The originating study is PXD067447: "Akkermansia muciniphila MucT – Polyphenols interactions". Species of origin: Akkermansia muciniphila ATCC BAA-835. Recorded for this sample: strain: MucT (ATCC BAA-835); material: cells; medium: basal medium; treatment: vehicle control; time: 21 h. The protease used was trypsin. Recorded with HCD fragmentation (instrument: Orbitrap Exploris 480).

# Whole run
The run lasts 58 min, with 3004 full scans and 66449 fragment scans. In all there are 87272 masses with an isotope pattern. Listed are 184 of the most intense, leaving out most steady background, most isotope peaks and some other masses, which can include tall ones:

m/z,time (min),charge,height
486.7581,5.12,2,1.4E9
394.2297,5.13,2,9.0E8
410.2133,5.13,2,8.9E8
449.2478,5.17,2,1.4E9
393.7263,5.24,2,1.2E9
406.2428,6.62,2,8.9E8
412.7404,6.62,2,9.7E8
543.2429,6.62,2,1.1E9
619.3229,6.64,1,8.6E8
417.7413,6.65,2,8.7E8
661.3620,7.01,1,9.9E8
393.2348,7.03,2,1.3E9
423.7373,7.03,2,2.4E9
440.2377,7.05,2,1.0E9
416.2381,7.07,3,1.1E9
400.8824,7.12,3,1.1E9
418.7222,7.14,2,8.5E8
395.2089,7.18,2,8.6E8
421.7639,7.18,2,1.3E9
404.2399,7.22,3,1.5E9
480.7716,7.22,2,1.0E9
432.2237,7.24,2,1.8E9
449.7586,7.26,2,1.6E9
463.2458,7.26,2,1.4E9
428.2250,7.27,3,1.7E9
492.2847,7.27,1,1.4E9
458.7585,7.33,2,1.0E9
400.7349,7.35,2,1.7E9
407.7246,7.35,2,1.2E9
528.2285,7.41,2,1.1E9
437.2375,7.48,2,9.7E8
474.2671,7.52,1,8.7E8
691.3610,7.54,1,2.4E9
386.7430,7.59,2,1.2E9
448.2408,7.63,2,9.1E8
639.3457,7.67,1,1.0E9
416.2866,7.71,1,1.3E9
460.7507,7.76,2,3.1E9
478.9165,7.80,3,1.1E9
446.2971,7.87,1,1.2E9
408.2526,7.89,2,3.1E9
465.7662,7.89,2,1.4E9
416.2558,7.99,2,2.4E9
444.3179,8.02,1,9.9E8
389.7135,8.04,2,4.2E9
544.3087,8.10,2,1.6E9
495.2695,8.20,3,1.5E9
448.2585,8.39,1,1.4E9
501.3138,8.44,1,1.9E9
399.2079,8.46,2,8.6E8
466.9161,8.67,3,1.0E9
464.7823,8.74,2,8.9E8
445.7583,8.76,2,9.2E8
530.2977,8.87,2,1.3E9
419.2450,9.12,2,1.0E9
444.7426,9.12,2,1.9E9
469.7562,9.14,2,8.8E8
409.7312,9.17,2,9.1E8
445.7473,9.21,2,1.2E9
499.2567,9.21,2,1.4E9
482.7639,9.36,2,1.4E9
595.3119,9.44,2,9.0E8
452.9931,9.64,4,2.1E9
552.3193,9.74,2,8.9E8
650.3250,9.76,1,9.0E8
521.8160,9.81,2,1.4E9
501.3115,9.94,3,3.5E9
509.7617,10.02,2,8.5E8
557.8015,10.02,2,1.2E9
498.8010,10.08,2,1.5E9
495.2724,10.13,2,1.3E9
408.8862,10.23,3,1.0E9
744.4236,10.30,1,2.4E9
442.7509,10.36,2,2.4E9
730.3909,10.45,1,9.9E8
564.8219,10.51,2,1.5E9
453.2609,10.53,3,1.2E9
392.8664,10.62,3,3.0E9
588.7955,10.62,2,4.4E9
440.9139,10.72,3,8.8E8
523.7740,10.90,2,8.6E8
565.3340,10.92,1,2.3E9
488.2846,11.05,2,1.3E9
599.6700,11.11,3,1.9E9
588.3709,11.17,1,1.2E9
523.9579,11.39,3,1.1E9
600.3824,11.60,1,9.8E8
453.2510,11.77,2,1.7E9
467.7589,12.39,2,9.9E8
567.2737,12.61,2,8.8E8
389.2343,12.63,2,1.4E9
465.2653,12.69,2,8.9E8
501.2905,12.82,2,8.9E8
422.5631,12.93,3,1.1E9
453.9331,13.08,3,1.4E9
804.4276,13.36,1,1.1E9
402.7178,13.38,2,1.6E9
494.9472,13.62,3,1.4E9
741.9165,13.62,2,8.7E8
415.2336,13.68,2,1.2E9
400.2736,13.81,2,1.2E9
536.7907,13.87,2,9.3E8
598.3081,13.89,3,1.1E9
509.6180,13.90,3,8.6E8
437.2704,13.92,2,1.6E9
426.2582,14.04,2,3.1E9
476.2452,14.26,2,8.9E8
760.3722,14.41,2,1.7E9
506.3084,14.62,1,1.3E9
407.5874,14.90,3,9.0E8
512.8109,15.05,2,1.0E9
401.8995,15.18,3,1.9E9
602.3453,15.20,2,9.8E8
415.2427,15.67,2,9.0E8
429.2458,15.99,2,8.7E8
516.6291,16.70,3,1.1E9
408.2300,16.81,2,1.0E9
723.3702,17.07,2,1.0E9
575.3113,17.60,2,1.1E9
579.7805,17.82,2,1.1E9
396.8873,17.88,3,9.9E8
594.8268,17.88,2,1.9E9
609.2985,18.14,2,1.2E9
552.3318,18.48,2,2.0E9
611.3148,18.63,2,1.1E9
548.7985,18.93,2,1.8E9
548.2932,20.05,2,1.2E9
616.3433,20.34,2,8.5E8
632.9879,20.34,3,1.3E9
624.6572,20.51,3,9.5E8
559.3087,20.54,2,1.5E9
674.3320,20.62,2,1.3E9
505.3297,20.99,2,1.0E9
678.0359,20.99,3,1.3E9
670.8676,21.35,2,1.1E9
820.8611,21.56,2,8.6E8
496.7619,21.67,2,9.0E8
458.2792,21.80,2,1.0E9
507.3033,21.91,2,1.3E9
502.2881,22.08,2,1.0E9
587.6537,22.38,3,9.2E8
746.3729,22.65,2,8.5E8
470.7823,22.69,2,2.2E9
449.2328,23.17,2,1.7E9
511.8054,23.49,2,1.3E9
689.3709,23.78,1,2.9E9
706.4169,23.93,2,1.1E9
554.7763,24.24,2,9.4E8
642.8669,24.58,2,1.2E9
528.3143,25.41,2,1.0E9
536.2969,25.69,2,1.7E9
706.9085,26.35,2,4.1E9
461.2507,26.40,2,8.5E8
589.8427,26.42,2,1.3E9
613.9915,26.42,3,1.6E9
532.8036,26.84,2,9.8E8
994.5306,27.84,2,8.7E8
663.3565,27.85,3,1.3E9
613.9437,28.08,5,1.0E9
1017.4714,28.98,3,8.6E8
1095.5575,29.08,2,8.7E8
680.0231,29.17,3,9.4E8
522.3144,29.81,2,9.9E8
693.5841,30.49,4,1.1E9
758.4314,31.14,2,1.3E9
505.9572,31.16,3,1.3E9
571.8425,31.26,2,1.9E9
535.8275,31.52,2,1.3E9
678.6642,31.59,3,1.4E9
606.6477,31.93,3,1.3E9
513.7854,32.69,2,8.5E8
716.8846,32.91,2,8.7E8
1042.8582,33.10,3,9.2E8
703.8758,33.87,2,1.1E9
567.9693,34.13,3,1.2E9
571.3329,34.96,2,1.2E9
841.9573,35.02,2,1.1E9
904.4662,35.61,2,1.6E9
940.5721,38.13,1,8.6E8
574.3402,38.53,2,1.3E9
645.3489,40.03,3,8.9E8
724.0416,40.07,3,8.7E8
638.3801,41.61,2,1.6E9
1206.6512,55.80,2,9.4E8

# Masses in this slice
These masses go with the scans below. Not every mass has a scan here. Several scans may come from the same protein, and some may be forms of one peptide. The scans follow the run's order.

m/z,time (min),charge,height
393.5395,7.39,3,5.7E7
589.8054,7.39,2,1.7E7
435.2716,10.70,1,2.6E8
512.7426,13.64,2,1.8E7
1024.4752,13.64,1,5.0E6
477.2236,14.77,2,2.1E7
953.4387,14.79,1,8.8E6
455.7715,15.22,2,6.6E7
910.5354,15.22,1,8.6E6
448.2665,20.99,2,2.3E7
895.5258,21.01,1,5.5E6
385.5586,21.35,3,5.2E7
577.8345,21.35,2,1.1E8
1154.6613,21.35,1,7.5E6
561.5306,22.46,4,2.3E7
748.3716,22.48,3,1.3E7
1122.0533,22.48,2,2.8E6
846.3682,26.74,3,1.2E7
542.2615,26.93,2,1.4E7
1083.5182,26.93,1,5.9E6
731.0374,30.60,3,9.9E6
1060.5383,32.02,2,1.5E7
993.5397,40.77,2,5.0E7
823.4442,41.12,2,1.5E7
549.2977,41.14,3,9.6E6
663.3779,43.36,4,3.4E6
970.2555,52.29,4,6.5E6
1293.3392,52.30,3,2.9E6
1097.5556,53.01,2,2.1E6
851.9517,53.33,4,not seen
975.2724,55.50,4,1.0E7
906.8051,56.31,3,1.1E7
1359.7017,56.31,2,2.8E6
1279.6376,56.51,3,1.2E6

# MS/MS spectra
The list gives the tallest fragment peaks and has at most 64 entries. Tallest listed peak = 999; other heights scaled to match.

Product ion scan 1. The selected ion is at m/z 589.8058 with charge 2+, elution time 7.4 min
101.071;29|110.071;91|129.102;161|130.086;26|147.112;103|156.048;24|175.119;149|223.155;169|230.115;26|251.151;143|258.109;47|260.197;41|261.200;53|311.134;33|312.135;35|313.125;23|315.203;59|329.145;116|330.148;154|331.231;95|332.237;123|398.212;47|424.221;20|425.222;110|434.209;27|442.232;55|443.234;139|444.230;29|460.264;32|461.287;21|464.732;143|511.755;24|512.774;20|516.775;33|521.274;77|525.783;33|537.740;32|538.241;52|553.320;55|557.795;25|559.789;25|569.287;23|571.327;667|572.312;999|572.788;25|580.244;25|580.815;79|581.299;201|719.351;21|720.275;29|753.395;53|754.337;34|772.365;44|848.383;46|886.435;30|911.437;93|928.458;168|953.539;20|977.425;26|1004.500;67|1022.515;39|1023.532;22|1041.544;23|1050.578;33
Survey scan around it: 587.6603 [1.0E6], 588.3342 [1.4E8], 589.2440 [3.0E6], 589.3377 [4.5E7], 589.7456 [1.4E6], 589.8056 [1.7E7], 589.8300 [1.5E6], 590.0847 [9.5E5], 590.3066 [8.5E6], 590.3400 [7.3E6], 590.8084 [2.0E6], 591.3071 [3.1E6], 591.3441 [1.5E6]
Matches:
* HIGPQGEERR, probability 0.99
Interpreted peaks:
101.07,imm. Q
110.07,imm. H
175.12,y1
223.16,a2
251.15,b2
443.23,y3-NH3
460.26,y3
464.73,y8++
521.27,y9++
581.30,prec-NH3++
719.35,b7
848.38,b8
911.44,y8-NH3
928.46,y8
1004.50,b9
1023.53,y9-H2O
1041.54,y9

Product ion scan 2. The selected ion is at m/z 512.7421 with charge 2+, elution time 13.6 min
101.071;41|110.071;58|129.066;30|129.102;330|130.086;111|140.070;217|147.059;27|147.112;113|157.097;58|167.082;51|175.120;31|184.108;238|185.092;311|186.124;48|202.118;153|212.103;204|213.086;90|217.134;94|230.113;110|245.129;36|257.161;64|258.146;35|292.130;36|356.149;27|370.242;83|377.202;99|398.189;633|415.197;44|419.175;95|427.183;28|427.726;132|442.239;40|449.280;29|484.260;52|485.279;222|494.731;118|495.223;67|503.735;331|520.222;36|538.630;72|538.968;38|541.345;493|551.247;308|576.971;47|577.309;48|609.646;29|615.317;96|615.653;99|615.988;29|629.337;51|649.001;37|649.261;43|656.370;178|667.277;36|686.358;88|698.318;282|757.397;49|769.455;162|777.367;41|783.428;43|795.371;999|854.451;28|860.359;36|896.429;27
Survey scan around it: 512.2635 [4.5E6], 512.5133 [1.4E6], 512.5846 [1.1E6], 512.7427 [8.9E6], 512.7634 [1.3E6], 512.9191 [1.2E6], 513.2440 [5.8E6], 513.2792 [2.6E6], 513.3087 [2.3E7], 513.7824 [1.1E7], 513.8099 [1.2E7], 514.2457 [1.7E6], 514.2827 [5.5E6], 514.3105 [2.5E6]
Matches:
* QTPFC[Propionamide]TEK, probability 0.90
Interpreted peaks:
101.07,a1
129.10,y1-H2O
130.09,y1-NH3
147.11,y1
202.12,a2
212.10,b2-H2O
213.09,b2-NH3
217.13,int(PF-CO)
230.11,b2
245.13,int(PF)
258.15,y2-H2O
377.20,y3
398.19,y6++
419.18,int(PFC[Propionamide])
503.74,prec-H2O++
520.22,int(TPFC[Propionamide])
551.25,y4
649.26,int(PFC[Propionamide]TE)
698.32,y5
777.37,y6-H2O
795.37,y6
860.36,b7-H2O

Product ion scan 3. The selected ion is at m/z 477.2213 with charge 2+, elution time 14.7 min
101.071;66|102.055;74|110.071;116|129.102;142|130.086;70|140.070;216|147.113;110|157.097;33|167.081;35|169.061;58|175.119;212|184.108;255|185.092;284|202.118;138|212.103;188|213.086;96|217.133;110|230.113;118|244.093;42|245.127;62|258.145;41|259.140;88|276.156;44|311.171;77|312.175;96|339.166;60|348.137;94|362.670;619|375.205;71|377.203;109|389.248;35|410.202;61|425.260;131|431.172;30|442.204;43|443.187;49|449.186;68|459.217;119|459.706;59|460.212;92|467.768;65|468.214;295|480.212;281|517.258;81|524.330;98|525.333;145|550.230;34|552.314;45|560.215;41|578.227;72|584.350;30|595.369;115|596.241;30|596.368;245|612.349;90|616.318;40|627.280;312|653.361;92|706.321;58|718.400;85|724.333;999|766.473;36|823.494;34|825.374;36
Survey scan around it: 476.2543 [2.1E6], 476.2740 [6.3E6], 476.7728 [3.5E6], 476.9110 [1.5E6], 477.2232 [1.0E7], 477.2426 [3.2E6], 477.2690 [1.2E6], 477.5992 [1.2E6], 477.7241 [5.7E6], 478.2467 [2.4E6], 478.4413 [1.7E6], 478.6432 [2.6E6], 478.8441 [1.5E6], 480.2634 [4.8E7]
Against scan 2, the neutral mass is about 71.04 Da lighter. The peaks in common include scan 2's b2, y1 and y3. Shifted by that mass, divided by the ion's charge: that scan's y4 to 480.21, y5 to 627.28, y6 to 724.33, y6++ to 362.67.
Matches:
* QTPFCTEK, probability 0.90
Interpreted peaks:
101.07,a1
102.06,imm. E
129.10,y1-H2O
130.09,y1-NH3
147.11,y1
202.12,a2
212.10,b2-H2O
213.09,b2-NH3
217.13,int(PF-CO)
230.11,b2
245.13,int(PF)
258.15,y2-H2O
276.16,y2
348.14,int(PFC)
362.67,y6++
377.20,y3
449.19,int(TPFC)
468.21,prec-H2O++
480.21,y4
560.22,b5-NH3
578.23,int(PFCTE)
627.28,y5
706.32,y6-H2O
724.33,y6
825.37,y7
Another precursor seems to contribute: EGGLAVIHR, charge 2, m/z 476.27; its peaks: y1 175.12, b3 244.09, y2 312.18, y3 425.26, y4 524.33, y5 595.37

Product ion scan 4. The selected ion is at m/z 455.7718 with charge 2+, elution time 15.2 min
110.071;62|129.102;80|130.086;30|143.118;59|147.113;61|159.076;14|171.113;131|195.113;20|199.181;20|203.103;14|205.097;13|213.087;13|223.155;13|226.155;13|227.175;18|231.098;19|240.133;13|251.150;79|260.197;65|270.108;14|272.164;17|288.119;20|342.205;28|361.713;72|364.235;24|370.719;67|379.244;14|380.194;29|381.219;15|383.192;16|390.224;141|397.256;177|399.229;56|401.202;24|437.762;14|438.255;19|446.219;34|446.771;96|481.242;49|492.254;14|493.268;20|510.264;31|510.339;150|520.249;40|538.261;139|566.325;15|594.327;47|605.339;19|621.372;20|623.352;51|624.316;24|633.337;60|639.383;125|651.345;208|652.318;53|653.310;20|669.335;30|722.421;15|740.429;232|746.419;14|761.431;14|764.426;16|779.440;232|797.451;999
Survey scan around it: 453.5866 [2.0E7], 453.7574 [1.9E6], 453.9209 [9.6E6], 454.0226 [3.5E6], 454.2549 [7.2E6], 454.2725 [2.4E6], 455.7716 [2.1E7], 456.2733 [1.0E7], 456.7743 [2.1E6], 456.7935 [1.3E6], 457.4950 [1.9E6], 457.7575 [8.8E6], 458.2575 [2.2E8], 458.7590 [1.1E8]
Matches:
* IGTEIHLK, probability 0.99
Interpreted peaks:
110.07,imm. H
129.10,y1-H2O
130.09,y1-NH3
143.12,a2
147.11,y1
159.08,int(GT)
171.11,b2
203.10,int(TE-CO)
213.09,int(TE-H2O)
223.16,int(IH-CO)
231.10,int(TE)
251.15,int(IH)
260.20,y2
270.11,int(GTE-H2O)
288.12,int(GTE)
361.71,y6-H2O++
364.24,int(IHL)
370.72,y6++
379.24,y3-H2O
380.19,int(EIH)
383.19,b4-H2O
390.22,y7-H2O++
397.26,y3
399.23,y7++
401.20,b4
481.24,int(TEIH)
510.34,y4
621.37,y5-H2O
623.35,a6
633.34,b6-H2O
639.38,y5
651.35,b6
722.42,y6-H2O
740.43,y6
746.42,b7-H2O
764.43,b7
779.44,y7-H2O
797.45,y7

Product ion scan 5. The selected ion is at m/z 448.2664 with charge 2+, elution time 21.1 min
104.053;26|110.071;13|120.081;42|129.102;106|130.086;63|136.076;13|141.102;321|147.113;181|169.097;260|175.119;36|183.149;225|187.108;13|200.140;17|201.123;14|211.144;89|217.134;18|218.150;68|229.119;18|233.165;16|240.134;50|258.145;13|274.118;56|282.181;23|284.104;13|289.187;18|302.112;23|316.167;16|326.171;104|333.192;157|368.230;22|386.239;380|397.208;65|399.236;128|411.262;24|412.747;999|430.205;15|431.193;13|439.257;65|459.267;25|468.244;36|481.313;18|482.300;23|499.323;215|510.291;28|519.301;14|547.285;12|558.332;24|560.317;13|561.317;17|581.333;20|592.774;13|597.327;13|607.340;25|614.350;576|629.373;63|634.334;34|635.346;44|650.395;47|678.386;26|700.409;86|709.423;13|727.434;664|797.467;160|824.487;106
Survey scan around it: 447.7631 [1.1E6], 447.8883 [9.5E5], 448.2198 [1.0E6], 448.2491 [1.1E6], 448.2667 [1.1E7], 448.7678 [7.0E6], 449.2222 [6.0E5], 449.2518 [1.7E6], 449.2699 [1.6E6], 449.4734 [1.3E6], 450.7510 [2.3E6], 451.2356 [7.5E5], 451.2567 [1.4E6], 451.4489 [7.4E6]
Matches:
* APLDLPAAK, probability 0.99
Interpreted peaks:
129.10,y1-H2O
130.09,y1-NH3
141.10,a2
147.11,y1
169.10,b2
183.15,int(PL-CO)
200.14,y2-H2O
201.12,y2-NH3
211.14,int(PL)
218.15,y2
229.12,int(LD)
240.13,int(PAA)
282.18,b3
289.19,y3
326.17,int(PLD)
368.23,y4-H2O
386.24,y4
397.21,b4
412.75,y8++
439.26,prec-H2O++
482.30,y5-NH3
499.32,y5
510.29,b5
597.33,y6-NH3
607.34,b6
614.35,y6
678.39,b7
709.42,y7-H2O
727.43,y7
824.49,y8

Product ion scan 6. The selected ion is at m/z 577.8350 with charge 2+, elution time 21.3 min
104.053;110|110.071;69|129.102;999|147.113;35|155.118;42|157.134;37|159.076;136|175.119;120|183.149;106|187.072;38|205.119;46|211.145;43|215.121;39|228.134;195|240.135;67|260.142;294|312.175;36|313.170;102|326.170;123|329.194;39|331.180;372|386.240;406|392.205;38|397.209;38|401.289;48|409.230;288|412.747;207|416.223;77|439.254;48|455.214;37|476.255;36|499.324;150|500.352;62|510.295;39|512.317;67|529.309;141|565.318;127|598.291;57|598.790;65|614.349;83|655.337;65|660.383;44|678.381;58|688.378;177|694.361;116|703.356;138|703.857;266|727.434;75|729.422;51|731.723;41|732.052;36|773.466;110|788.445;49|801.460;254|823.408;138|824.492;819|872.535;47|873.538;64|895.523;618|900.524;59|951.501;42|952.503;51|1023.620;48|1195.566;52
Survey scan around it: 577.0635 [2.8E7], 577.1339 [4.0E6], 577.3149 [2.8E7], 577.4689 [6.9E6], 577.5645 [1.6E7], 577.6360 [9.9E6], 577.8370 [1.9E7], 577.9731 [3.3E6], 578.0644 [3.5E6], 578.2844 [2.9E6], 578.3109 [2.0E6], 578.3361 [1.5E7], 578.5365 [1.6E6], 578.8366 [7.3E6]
Against scan 5, this peptide measures about 259.14 Da heavier. The peaks in common include that scan's y1, y4, y5, y6, y7, y8 and y8++.
Matches:
* MKAPLDLPAAK, probability 0.99
Interpreted peaks:
104.05,imm. M
129.10,y1-H2O
147.11,y1
183.15,int(PL-CO)
211.15,int(PL)
240.14,int(PAA)
260.14,b2
313.17,b3-H2O
326.17,int(PLD)
331.18,b3
386.24,y4
397.21,int(APLD)
412.75,y8++
439.25,int(PLDL)
499.32,y5
512.32,y10++
614.35,y6
727.43,y7
824.49,y8
895.52,y9
1023.62,y10

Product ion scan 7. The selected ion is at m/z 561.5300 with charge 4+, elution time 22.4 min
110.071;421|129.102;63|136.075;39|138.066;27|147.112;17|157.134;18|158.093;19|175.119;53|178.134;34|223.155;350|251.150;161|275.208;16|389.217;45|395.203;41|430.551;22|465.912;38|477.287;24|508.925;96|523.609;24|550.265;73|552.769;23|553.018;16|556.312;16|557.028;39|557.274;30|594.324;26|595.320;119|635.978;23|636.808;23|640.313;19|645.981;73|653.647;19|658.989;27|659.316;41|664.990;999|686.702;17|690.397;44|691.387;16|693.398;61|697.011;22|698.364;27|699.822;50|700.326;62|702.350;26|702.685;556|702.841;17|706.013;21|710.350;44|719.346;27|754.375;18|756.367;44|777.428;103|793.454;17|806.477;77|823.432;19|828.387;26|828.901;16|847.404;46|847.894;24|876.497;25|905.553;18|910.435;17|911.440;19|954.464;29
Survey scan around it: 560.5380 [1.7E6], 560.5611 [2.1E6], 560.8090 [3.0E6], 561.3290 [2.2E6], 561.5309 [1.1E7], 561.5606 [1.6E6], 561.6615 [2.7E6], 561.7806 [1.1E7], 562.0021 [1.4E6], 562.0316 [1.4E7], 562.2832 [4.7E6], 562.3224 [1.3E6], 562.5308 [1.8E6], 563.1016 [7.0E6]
Compared with scan 1, the neutral mass is about 1064.49 Da heavier. Shared peaks include scan 1's b2, b7 and y1.
Matches:
* HIGPQGEERREMLDSLGYR, probability 0.99
Interpreted peaks:
110.07,imm. H
136.08,imm. Y
158.09,y1-NH3
175.12,y1
223.16,a2
251.15,b2
395.20,y3
430.55,b11+++
465.91,y11+++
508.93,y12+++
550.27,b14+++
557.03,prec-H2O++++
557.27,prec-NH3++++
595.32,y5
635.98,b17+++
636.81,b11-NH3++
645.98,y16+++
664.99,y17+++
698.36,y11++
702.69,y18+++
710.35,y6
719.35,b7
754.38,y12-NH3++
823.43,y7
847.40,y14-NH3++
911.44,y15-NH3++
954.46,y8

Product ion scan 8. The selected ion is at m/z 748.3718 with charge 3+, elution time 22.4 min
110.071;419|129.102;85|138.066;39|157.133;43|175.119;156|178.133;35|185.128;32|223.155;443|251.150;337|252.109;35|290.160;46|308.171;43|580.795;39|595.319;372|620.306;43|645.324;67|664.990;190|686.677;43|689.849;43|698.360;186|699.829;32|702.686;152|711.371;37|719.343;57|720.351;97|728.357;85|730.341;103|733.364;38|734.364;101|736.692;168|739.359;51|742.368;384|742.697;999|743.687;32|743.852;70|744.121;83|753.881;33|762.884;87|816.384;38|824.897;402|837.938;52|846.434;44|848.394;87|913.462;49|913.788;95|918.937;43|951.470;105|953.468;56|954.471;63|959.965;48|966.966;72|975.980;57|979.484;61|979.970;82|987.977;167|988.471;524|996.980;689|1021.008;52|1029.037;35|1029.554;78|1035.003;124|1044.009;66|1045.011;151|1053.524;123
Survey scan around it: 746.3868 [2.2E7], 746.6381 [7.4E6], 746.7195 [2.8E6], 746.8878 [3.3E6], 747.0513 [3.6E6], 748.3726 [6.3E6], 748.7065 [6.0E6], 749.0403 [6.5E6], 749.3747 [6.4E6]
Same neutral mass as scan 7, at another charge and at about the same time. Shared peaks include scan 7's b2, b7, y1, y5, y8, y11++, y17+++ and y18+++.
Matches:
* HIGPQGEERREMLDSLGYR, probability 0.99
Interpreted peaks:
110.07,imm. H
175.12,y1
223.16,a2
251.15,b2
290.16,b3-H2O
308.17,b3
580.80,b10++
595.32,y5
620.31,y10++
645.32,b11++
664.99,y17+++
689.85,y11-NH3++
698.36,y11++
702.69,y18+++
719.34,b7
742.37,prec-H2O+++
742.70,prec-NH3+++
753.88,y12-H2O++
762.88,y12++
816.38,b14-NH3++
824.90,b14++
848.39,b8
953.47,b17++
954.47,y8
959.97,y16-NH3++
987.98,y17-H2O++
988.47,y17-NH3++
996.98,y17++
1035.00,b18++
1045.01,y18-NH3++
1053.52,y18++

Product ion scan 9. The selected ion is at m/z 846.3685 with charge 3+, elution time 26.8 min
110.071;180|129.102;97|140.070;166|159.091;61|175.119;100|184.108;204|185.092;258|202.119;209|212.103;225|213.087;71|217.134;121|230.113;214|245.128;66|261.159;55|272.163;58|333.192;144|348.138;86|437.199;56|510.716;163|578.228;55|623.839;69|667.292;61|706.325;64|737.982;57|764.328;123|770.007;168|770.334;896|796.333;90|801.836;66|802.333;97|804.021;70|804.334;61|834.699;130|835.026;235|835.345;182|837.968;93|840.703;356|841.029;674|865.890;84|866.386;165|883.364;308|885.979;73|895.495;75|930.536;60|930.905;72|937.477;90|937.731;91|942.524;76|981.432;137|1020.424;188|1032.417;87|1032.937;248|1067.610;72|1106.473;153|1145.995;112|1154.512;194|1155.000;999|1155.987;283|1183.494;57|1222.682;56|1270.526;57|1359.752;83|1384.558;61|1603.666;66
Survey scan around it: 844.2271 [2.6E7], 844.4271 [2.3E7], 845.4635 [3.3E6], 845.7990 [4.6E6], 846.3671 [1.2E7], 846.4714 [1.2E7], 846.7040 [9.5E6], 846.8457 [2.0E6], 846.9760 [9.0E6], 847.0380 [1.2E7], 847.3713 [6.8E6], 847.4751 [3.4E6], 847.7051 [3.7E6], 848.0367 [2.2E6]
Matches:
* QTPFCTEKAFNSYHSETEMMR, probability 0.99
Interpreted peaks:
110.07,imm. H
175.12,y1
202.12,a2
212.10,b2-H2O
213.09,b2-NH3
230.11,b2
348.14,int(PFC)
437.20,y3
510.72,y8++
578.23,int(PFCTE)
667.29,y5
706.33,int(PFCTEK)
796.33,y6
801.84,y13++
802.33,y13++ isotope
840.70,prec-NH3+++
865.89,y14++
866.39,y14++ isotope
883.36,y7
1020.42,y8
1146.00,y19-NH3++
1183.49,y9
1270.53,y10
1384.56,y11

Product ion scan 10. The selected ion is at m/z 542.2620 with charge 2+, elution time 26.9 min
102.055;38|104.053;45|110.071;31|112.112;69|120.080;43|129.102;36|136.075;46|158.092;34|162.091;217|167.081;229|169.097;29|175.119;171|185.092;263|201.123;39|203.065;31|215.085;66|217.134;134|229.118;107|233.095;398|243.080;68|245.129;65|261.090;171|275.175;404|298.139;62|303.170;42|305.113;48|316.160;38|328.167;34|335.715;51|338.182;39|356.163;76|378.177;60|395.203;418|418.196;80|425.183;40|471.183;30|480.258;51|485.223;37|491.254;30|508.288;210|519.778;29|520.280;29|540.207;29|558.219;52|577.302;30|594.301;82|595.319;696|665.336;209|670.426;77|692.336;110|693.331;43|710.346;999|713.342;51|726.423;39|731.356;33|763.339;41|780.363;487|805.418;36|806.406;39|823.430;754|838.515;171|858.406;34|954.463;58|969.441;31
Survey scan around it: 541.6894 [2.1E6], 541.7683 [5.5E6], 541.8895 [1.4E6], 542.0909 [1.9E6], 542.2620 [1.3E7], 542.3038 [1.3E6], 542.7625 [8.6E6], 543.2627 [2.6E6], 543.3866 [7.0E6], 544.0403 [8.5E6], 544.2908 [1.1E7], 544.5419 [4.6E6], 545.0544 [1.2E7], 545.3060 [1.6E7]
Against scan 7, this peptide measures about 1159.58 Da lighter. Recurring here: that scan's y1, y3, y5, y6, y7 and y8.
Matches:
* EMLDSLGYR, probability 0.99
Interpreted peaks:
102.06,a1
104.05,imm. M
136.08,imm. Y
158.09,y1-NH3
175.12,y1
201.12,int(SL)
203.07,int(DS)
229.12,int(LD)
233.10,a2
243.08,b2-H2O
261.09,b2
338.18,y2
356.16,b3-H2O
378.18,y3-NH3
395.20,y3
508.29,y4
558.22,b5-H2O
595.32,y5
692.34,y6-H2O
710.35,y6
805.42,y7-H2O
806.41,y7-NH3
823.43,y7
954.46,y8

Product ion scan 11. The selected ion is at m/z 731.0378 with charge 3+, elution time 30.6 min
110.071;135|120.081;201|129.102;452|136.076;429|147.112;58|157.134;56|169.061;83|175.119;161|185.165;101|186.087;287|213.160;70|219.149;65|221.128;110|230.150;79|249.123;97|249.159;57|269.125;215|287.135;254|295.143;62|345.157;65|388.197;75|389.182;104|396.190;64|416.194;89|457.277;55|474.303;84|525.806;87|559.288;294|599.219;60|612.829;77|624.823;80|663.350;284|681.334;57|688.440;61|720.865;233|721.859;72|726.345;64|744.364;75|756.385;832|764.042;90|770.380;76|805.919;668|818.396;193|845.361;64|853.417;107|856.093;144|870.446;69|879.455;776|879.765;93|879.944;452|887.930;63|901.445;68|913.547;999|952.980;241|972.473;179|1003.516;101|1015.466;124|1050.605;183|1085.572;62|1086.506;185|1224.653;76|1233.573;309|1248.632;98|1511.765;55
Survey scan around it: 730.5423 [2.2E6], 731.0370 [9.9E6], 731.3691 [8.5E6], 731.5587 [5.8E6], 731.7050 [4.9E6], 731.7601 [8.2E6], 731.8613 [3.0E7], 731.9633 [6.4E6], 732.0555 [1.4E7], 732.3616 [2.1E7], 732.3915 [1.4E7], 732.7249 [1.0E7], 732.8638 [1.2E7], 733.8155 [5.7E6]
Matches:
* ANTFFVADTC[Propionamide]HPQTISVIR, probability 0.90
Interpreted peaks:
110.07,imm. H
120.08,imm. F
169.06,b2-NH3
175.12,y1
185.17,int(VI-CO)
186.09,b2
213.16,int(VI)
221.13,int(TF-CO)
249.12,int(TF)
269.13,b3-H2O
287.14,b3
295.14,int(FF)
396.19,int(TFF)
416.19,b4-H2O
457.28,y8++
474.30,y4
525.81,y9++
612.83,y10++
663.35,y11++
688.44,y6
720.87,y12++
756.39,y13++
805.92,y14++
870.45,y15-H2O++
879.46,y15++
913.55,y8
952.98,y16++
1003.52,y17++
1050.61,y9
1224.65,y10
1511.77,y13

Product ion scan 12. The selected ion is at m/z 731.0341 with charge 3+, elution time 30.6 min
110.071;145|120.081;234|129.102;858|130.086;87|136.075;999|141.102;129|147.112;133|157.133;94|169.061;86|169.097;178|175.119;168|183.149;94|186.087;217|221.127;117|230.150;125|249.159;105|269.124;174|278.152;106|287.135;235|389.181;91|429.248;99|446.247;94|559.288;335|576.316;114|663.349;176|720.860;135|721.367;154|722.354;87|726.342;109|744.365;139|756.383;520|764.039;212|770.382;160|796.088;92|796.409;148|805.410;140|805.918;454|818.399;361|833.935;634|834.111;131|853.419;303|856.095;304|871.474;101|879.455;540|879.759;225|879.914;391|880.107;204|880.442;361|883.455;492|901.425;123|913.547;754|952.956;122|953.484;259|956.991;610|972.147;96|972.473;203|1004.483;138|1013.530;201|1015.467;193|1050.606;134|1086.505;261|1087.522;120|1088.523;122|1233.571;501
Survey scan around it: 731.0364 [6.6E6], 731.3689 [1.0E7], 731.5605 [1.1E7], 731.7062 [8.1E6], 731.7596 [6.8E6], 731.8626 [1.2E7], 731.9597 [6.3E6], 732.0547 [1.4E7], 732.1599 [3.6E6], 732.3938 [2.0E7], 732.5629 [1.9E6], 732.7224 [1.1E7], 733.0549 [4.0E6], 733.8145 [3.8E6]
The same precursor as scan 11 and at about the same time. Shared peaks include that scan's y1, y8, y9, y11++, y12++, y13++, y14++ and y15++.
Matches:
* ANTFFVADTC[Propionamide]HPQTISVIR, probability 0.75
* none of these, probability 0.25
Interpreted peaks:
110.07,imm. H
120.08,imm. F
169.06,b2-NH3
175.12,y1
186.09,b2
269.12,b3-H2O
287.14,b3
663.35,y11++
720.86,y12++
721.37,y12++ isotope
756.38,y13++
805.92,y14++
879.46,y15++
913.55,y8
1050.61,y9

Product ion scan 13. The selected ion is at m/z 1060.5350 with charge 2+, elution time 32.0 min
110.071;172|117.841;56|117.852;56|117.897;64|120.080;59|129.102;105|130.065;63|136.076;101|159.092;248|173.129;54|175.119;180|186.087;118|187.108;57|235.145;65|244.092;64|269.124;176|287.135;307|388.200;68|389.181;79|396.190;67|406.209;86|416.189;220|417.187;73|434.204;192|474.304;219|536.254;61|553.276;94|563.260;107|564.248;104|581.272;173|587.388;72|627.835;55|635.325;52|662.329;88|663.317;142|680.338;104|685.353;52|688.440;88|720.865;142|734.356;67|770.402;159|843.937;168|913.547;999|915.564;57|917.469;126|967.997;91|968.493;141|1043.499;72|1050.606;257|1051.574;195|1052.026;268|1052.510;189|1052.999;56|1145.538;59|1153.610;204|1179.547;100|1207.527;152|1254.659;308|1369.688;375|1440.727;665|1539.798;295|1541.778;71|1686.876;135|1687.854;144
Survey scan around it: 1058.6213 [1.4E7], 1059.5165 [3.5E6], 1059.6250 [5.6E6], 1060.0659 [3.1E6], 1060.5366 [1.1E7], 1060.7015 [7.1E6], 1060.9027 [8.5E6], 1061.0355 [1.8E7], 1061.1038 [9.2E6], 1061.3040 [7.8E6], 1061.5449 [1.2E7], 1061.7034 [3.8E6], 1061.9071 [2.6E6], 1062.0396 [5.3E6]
Compared with scan 11, the neutral mass is about 71.04 Da lighter. Shared peaks include scan 11's b2, b3, y1, y4, y6, y8 and y9. Shifted by that mass, divided by the ion's charge: that scan's y10 to 1153.61, y11++ to 627.84, y12++ to 685.35, y13 to 1440.73, y13++ to 720.87.
Matches:
* ANTFFVADTCHPQTISVIR, probability 0.99
Interpreted peaks:
110.07,imm. H
120.08,imm. F
175.12,y1
186.09,b2
187.11,int(SV)
269.12,b3-H2O
287.14,b3
396.19,int(TFF)
406.21,a4
416.19,b4-H2O
434.20,b4
474.30,y4
553.28,a5
563.26,b5-H2O
564.25,b5-NH3
581.27,b5
587.39,y5
627.84,y11++
662.33,b6-H2O
663.32,b6-NH3
680.34,b6
685.35,y12++
688.44,y6
720.87,y13++
734.36,b7-NH3
770.40,y14++
843.94,y15++
913.55,y8
917.47,y16++
968.00,y17++
968.49,y17++ isotope
1050.61,y9
1052.03,prec-NH3++
1153.61,y10
1207.53,b11
1254.66,y11
1369.69,y12
1440.73,y13
1539.80,y14
1686.88,y15

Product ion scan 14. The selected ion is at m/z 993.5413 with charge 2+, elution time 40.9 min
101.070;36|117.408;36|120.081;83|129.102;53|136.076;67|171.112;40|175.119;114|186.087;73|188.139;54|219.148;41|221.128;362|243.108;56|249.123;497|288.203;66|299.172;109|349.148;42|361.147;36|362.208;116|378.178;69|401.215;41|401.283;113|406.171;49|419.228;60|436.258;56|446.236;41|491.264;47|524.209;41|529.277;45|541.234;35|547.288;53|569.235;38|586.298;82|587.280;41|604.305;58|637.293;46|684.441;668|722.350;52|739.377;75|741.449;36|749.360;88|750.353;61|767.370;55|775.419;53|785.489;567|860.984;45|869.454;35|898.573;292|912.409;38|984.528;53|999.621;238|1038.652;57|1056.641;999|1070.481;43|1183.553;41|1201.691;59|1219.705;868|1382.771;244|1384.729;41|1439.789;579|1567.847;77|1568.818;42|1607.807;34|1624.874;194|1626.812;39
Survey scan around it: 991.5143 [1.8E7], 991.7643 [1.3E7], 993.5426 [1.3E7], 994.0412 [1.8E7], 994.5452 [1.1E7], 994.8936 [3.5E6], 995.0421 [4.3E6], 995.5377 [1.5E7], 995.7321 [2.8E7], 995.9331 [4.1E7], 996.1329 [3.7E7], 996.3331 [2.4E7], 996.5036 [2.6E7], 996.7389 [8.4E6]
Matches:
* TFIGQGYYGTITPSVILR, probability 0.99
Interpreted peaks:
101.07,imm. Q
120.08,imm. F
136.08,imm. Y
171.11,int(IG)
175.12,y1
186.09,int(GQ)
221.13,a2
243.11,int(GQG)
249.12,b2
288.20,y2
299.17,int(IGQ)
349.15,int(QGY)
362.21,b3
401.22,b4-H2O
401.28,y3
406.17,int(GQGY)
419.23,b4
529.28,b5-H2O
547.29,b5
586.30,b6-H2O
587.28,b6-NH3
604.31,b6
684.44,y6
739.38,a7
749.36,b7-H2O
750.35,b7-NH3
767.37,b7
775.42,y14-H2O++
785.49,y7
898.57,y8
984.53,prec-H2O++
999.62,y9
1056.64,y10
1201.69,y11-H2O
1219.71,y11
1382.77,y12
1439.79,y13
1567.85,y14
1624.87,y15

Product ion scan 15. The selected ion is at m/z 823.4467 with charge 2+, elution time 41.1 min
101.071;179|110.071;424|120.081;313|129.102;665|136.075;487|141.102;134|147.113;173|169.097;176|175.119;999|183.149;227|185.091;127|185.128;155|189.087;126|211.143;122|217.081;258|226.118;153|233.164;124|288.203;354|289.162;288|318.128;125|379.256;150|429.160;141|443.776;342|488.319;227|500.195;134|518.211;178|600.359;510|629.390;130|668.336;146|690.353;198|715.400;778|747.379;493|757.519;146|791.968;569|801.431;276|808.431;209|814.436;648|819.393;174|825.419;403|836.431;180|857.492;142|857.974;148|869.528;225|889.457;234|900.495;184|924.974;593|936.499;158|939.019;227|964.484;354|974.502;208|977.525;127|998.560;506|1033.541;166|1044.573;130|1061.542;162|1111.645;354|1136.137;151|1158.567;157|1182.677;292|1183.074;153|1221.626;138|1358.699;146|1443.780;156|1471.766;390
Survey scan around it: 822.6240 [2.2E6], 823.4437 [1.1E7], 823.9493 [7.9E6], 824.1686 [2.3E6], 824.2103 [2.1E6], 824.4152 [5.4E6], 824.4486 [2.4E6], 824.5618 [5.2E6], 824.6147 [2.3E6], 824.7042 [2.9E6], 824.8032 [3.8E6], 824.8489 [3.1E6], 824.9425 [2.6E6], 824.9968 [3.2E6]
Matches:
* SETEALEELRSILR, probability 0.90
Interpreted peaks:
175.12,y1
185.13,int(AL)
189.09,a2
217.08,b2
288.20,y2
318.13,b3
429.16,b4-H2O
443.78,y7++
488.32,y4
500.20,b5-H2O
518.21,b5
600.36,y10++
715.40,y12++
814.44,prec-H2O++
869.53,y7-NH3
998.56,y8-NH3
1111.65,y9-NH3
1158.57,b10
1182.68,y10-NH3
1471.77,b13

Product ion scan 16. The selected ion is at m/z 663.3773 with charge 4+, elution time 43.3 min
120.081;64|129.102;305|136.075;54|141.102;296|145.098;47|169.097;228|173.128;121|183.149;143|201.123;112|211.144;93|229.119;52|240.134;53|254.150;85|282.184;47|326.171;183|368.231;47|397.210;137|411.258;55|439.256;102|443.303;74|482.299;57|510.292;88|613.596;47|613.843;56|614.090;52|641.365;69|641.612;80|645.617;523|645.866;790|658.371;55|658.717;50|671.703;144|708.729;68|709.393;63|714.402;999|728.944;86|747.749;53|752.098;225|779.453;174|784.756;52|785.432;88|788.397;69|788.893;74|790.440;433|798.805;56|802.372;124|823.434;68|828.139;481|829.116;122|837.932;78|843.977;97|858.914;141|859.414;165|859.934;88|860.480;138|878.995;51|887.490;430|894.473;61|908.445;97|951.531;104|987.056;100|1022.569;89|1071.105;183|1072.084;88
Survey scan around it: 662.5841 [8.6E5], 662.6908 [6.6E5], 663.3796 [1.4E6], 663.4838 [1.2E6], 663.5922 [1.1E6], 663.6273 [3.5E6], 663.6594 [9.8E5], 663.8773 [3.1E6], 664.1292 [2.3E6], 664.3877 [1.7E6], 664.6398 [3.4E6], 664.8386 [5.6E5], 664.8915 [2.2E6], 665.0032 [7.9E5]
Against scan 5, this peptide measures about 1754.96 Da heavier. The peaks in common include scan 5's b2, b3, b4 and b5.
Matches:
* APLDLPAAKSETEALEELRSILRK, probability 0.99
Interpreted peaks:
129.10,y1-H2O
141.10,a2
169.10,b2
173.13,int(SI-CO)
183.15,int(PL-CO)
201.12,int(SI)
211.14,int(PL)
229.12,int(LD)
240.13,int(PAA)
282.18,b3
326.17,int(PLD)
368.23,int(PAAK)
397.21,b4
439.26,b9++
443.30,y7++
482.30,a5
510.29,b5
645.62,y23++++
645.87,y23++++ isotope
658.37,y17+++
714.40,y19+++
752.10,y20+++
779.45,y13++
790.44,y21+++
828.14,y22+++
843.98,y14++
860.48,y23+++
887.49,y15++
951.53,y16++
987.06,y17++
1022.57,y18++
1071.11,y19++

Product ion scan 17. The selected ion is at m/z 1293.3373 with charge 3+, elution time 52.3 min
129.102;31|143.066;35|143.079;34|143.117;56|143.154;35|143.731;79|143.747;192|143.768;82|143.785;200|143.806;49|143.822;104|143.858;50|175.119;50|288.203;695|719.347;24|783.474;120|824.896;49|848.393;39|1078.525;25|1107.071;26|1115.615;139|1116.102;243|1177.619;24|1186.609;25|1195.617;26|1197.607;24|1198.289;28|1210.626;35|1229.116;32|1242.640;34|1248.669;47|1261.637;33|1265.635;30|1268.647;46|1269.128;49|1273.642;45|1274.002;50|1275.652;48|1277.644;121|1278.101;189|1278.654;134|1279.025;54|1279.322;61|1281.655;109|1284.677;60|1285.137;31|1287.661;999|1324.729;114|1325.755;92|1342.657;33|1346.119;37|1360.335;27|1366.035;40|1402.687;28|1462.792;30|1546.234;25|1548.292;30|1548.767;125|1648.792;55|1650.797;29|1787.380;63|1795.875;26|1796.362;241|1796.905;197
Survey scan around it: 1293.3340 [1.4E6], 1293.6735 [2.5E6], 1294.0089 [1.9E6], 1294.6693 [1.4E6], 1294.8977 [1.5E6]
Compared with scan 8, this peptide measures about 1634.90 Da heavier. The peaks in common include that scan's b7, b8, b14++ and y1.
Matches:
* HIGPQGEERREMLDSLGYRTLDELIADIVPADIR, probability 0.60
* none of these, probability 0.40
Interpreted peaks:
175.12,y1
288.20,y2
719.35,b7
783.47,y7
824.90,b14++
848.39,b8
1115.62,y20++
1269.13,b22-NH3++
1277.64,b22++
1287.66,prec-NH3+++
1324.73,y12
1402.69,b12-H2O
1548.29,b27++
1648.79,b14
1787.38,b32-NH3++
1795.88,b32++

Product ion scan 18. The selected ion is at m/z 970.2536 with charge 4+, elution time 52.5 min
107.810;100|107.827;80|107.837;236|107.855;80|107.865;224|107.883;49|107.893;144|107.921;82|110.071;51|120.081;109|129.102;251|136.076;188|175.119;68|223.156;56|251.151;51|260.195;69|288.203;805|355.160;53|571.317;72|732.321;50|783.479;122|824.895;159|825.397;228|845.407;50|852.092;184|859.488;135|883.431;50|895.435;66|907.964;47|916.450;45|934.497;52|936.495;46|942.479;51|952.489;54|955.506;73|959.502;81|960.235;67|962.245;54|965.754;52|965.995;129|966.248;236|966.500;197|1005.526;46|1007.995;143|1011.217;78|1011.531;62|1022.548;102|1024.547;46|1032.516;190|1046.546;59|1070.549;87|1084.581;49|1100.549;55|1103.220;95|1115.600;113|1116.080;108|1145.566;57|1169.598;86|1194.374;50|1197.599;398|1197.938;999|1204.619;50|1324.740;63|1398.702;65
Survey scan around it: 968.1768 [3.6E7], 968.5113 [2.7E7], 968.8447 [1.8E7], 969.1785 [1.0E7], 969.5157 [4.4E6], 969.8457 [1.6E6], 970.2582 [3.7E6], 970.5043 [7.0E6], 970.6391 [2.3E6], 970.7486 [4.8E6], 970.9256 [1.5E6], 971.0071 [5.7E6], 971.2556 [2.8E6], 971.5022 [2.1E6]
Relative to scan 8, the neutral mass is about 1634.89 Da heavier. Shared peaks include that scan's b2, b14++ and y1.
Matches:
* HIGPQGEERREMLDSLGYRTLDELIADIVPADIR, probability 0.60
* none of these, probability 0.40
Interpreted peaks:
110.07,imm. H
136.08,imm. Y
175.12,y1
223.16,a2
251.15,b2
288.20,y2
571.32,y5
783.48,y7
824.90,b14++
825.40,b14++ isotope
852.09,b22+++
916.45,b16-NH3++
965.75,prec-H2O++++
966.00,prec-NH3++++
966.25,prec-NH3++++ isotope
966.50,prec-NH3++++ 2nd isotope
1032.52,b27+++
1103.22,b29+++
1115.60,y20++
1197.60,b32+++
1197.94,b32+++ isotope
1324.74,y12
1398.70,b24++

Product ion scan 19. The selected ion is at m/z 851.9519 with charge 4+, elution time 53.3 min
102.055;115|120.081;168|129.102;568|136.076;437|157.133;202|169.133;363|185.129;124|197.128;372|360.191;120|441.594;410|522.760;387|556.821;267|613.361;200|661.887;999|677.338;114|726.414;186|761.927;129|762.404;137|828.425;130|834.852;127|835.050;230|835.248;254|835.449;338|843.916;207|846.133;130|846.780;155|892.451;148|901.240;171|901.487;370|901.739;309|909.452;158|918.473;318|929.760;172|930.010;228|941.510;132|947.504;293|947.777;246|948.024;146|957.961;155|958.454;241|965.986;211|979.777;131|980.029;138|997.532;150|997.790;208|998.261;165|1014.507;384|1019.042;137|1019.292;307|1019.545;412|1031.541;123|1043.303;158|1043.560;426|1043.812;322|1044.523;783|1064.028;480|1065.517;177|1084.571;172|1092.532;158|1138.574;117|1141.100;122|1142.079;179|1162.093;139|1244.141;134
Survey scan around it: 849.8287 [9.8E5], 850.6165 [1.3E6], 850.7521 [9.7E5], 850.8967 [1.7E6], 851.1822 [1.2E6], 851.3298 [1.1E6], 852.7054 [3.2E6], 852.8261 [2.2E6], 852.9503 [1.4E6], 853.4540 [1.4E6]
Matches:
* ALTEAGIAIENKNFFDTLLLSVPGQADAMVQK, probability 0.60
* none of these, probability 0.40
Interpreted peaks:
102.06,imm. E
120.08,imm. F
129.10,y1-H2O
157.13,a2
185.13,b2
522.76,y10++
909.45,b17-H2O++
918.47,b17++
965.99,b18-H2O++
997.53,y28+++
1031.54,b19++
1044.52,y10

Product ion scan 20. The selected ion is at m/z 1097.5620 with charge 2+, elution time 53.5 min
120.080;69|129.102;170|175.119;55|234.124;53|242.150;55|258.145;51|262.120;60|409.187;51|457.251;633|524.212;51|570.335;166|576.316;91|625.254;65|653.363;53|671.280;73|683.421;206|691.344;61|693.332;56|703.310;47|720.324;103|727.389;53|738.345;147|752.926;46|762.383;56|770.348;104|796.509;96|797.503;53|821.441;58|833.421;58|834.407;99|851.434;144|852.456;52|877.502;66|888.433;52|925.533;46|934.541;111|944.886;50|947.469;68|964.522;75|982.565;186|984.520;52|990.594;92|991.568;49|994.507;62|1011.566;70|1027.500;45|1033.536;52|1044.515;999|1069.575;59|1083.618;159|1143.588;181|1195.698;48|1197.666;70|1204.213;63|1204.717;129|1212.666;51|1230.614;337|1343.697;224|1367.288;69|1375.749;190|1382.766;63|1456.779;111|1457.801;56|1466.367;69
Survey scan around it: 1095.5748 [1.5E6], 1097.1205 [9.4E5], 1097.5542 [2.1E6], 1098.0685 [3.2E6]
Matches:
* NFFDTLLLSVPGQADAMVQK, probability 0.99
Interpreted peaks:
120.08,imm. F
129.10,y1-H2O
234.12,a2
258.15,y2-NH3
262.12,b2
409.19,b3
524.21,b4
576.32,y5
625.25,b5
691.34,y6
720.32,b6-H2O
738.35,b6
762.38,y7
833.42,b7-H2O
834.41,b7-NH3
851.43,b7
947.47,y9
964.52,b8
1027.50,y10-NH3
1033.54,b9-H2O
1044.52,y10
1143.59,y11
1230.61,y12
1343.70,y13
1456.78,y14

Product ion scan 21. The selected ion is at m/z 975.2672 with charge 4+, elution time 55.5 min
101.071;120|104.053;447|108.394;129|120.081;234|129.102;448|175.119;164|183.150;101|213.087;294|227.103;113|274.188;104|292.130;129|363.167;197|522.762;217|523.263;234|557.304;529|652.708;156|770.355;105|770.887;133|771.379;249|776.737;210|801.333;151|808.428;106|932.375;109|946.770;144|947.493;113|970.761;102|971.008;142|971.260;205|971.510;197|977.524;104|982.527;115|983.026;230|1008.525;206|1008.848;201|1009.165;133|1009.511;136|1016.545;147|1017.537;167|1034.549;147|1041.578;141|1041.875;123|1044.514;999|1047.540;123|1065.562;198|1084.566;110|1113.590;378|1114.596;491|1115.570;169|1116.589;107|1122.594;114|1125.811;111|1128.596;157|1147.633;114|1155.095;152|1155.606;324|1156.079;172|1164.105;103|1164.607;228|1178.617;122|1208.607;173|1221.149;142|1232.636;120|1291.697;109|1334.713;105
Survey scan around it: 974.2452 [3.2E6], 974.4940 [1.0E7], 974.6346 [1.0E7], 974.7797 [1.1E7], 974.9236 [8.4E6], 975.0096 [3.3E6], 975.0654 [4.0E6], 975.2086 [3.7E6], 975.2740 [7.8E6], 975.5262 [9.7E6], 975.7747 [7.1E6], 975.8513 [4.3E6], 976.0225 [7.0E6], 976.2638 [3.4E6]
Matches:
* SLYKALTEAGIAIENKNFFDTLLLSVPGQADAMVQK via the M+2 peak, probability 0.40
* SLYKALTEAGIAIEN[Deamidated]KNFFDTLLLSVPGQADAMVQK via the M+1 peak, probability 0.10
* SLYKALTEAGIAIENKN[Deamidated]FFDTLLLSVPGQADAMVQK via the M+1 peak, probability 0.05
* none of these, probability 0.45
The extra dalton could be deamidation or an isotope peak.
Interpreted peaks (first sequence):
101.07,imm. Q
104.05,imm. M
120.08,imm. F
129.10,y1-H2O
522.76,y10++
523.26,y10++ isotope
977.52,b9
982.53,b18++
983.03,b18++ isotope
1016.55,b10-H2O
1017.54,b10-NH3
1034.55,b10
1044.51,y10
1047.54,b19-NH3++
1113.59,b20++
1147.63,b11
1155.10,b21-H2O++
1155.61,b21-NH3++
1164.11,b21++
1164.61,b21++ isotope
1232.64,y34+++

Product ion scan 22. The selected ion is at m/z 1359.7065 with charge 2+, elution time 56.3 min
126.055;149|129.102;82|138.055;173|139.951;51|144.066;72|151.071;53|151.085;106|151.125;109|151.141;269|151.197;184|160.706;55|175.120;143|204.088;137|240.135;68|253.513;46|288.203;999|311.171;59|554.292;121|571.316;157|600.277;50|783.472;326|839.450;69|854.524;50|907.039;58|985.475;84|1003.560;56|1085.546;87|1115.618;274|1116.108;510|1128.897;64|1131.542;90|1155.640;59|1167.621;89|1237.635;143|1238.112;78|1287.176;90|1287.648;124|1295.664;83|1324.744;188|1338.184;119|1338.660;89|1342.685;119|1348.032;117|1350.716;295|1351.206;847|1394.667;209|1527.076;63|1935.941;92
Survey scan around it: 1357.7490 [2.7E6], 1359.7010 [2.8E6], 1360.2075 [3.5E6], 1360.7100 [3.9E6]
Matches:
* EMLDSLGYRTLDELIADIVPADIR, probability 0.90
Interpreted peaks:
175.12,y1
288.20,y2
554.29,y5-NH3
571.32,y5
783.47,y7
1115.62,y20++
1324.74,y12
1350.72,prec-H2O++
1351.21,prec-NH3++
1394.67,b12
1935.94,b17

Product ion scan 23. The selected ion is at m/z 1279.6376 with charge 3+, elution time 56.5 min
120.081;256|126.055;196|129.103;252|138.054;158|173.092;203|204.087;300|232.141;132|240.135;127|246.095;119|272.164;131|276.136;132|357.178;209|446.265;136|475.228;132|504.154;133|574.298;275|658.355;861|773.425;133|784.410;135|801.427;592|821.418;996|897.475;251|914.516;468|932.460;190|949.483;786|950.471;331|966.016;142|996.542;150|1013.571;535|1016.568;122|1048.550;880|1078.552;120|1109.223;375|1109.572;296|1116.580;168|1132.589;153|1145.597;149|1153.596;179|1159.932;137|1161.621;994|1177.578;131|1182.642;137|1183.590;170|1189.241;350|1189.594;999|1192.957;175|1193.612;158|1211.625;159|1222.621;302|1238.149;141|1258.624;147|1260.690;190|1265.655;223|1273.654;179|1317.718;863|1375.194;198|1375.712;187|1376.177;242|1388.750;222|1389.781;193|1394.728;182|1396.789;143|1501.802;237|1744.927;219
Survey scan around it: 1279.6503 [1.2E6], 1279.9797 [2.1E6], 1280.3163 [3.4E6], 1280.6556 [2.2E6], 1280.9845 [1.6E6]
Matches:
* AAFQGVNIIVGDCSSFDPASIGADLAGVLVQYPDTLGR, probability 0.90
Interpreted peaks:
120.08,imm. F
232.14,y2
276.14,int(FQ)
357.18,int(IGAD)
446.27,y4
475.23,b5
574.30,b6
658.36,y6
784.41,b8-NH3
801.43,b8
821.42,y7
897.48,b9-NH3
914.52,b9
932.46,y8-NH3
949.48,y8
996.54,b10-NH3
1013.57,b10
1048.55,y9
1161.62,y10
1222.62,y24-H2O++
1260.69,y11
1273.65,prec-H2O+++
1317.72,y12
1388.75,y13
1744.93,y17

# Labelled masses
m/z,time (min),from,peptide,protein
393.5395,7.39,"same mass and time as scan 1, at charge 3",HIGPQGEERR,gcvP
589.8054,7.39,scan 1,HIGPQGEERR,gcvP
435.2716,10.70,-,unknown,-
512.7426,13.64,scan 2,QTPFC[Propionamide]TEK,gcvP
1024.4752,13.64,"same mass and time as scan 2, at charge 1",QTPFC[Propionamide]TEK,gcvP
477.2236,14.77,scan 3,QTPFCTEK,gcvP
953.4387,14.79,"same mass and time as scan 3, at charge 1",QTPFCTEK,gcvP
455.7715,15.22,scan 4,IGTEIHLK,gcvP
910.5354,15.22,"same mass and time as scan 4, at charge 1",IGTEIHLK,gcvP
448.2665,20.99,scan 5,APLDLPAAK,gcvP
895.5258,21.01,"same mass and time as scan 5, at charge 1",APLDLPAAK,gcvP
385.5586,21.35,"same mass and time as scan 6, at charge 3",MKAPLDLPAAK,gcvP
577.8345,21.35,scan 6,MKAPLDLPAAK,gcvP
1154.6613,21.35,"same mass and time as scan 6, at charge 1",MKAPLDLPAAK,gcvP
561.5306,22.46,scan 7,HIGPQGEERREMLDSLGYR,gcvP
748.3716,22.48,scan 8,HIGPQGEERREMLDSLGYR,gcvP
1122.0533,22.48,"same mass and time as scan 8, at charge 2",HIGPQGEERREMLDSLGYR,gcvP
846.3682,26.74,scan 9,QTPFCTEKAFNSYHSETEMMR,gcvP
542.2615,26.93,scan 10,EMLDSLGYR,gcvP
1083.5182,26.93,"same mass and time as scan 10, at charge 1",EMLDSLGYR,gcvP
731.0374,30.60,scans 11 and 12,ANTFFVADTC[Propionamide]HPQTISVIR,gcvP
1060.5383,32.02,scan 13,ANTFFVADTCHPQTISVIR,gcvP
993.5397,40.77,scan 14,TFIGQGYYGTITPSVILR,gcvP
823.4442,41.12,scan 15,SETEALEELRSILR,gcvP
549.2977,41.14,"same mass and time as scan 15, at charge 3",SETEALEELRSILR,gcvP
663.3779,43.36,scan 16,APLDLPAAKSETEALEELRSILRK,gcvP
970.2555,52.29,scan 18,HIGPQGEERREMLDSLGYRTLDELIADIVPADIR (uncertain),"gcvP, if the peptide is right"
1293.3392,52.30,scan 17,HIGPQGEERREMLDSLGYRTLDELIADIVPADIR (uncertain),"gcvP, if the peptide is right"
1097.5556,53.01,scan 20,NFFDTLLLSVPGQADAMVQK,gcvP
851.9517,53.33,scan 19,ALTEAGIAIENKNFFDTLLLSVPGQADAMVQK (uncertain),"gcvP, if the peptide is right"
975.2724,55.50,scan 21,SLYKALTEAGIAIENKNFFDTLLLSVPGQADAMVQK via the M+2 peak (only a guess),"gcvP, if the peptide is right"
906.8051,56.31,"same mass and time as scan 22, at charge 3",EMLDSLGYRTLDELIADIVPADIR,gcvP
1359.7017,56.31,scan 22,EMLDSLGYRTLDELIADIVPADIR,gcvP
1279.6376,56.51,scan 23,AAFQGVNIIVGDCSSFDPASIGADLAGVLVQYPDTLGR,gcvP

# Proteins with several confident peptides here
- Scans 1, 2, 3, 4, 5, 6, 7, 8, 9, 10, 11, 13, 14, 15, 16, 20, 22 and 23: 15 peptides of Glycine dehydrogenase (decarboxylating) (gcvP, B2UNH4). These scans cover residues 11-70, 76-93, 161-179, 182-219, 354-361, 380-399 and 458-478 of its 948 residues. Scans 12, 17, 18, 19 and 21 may belong here too.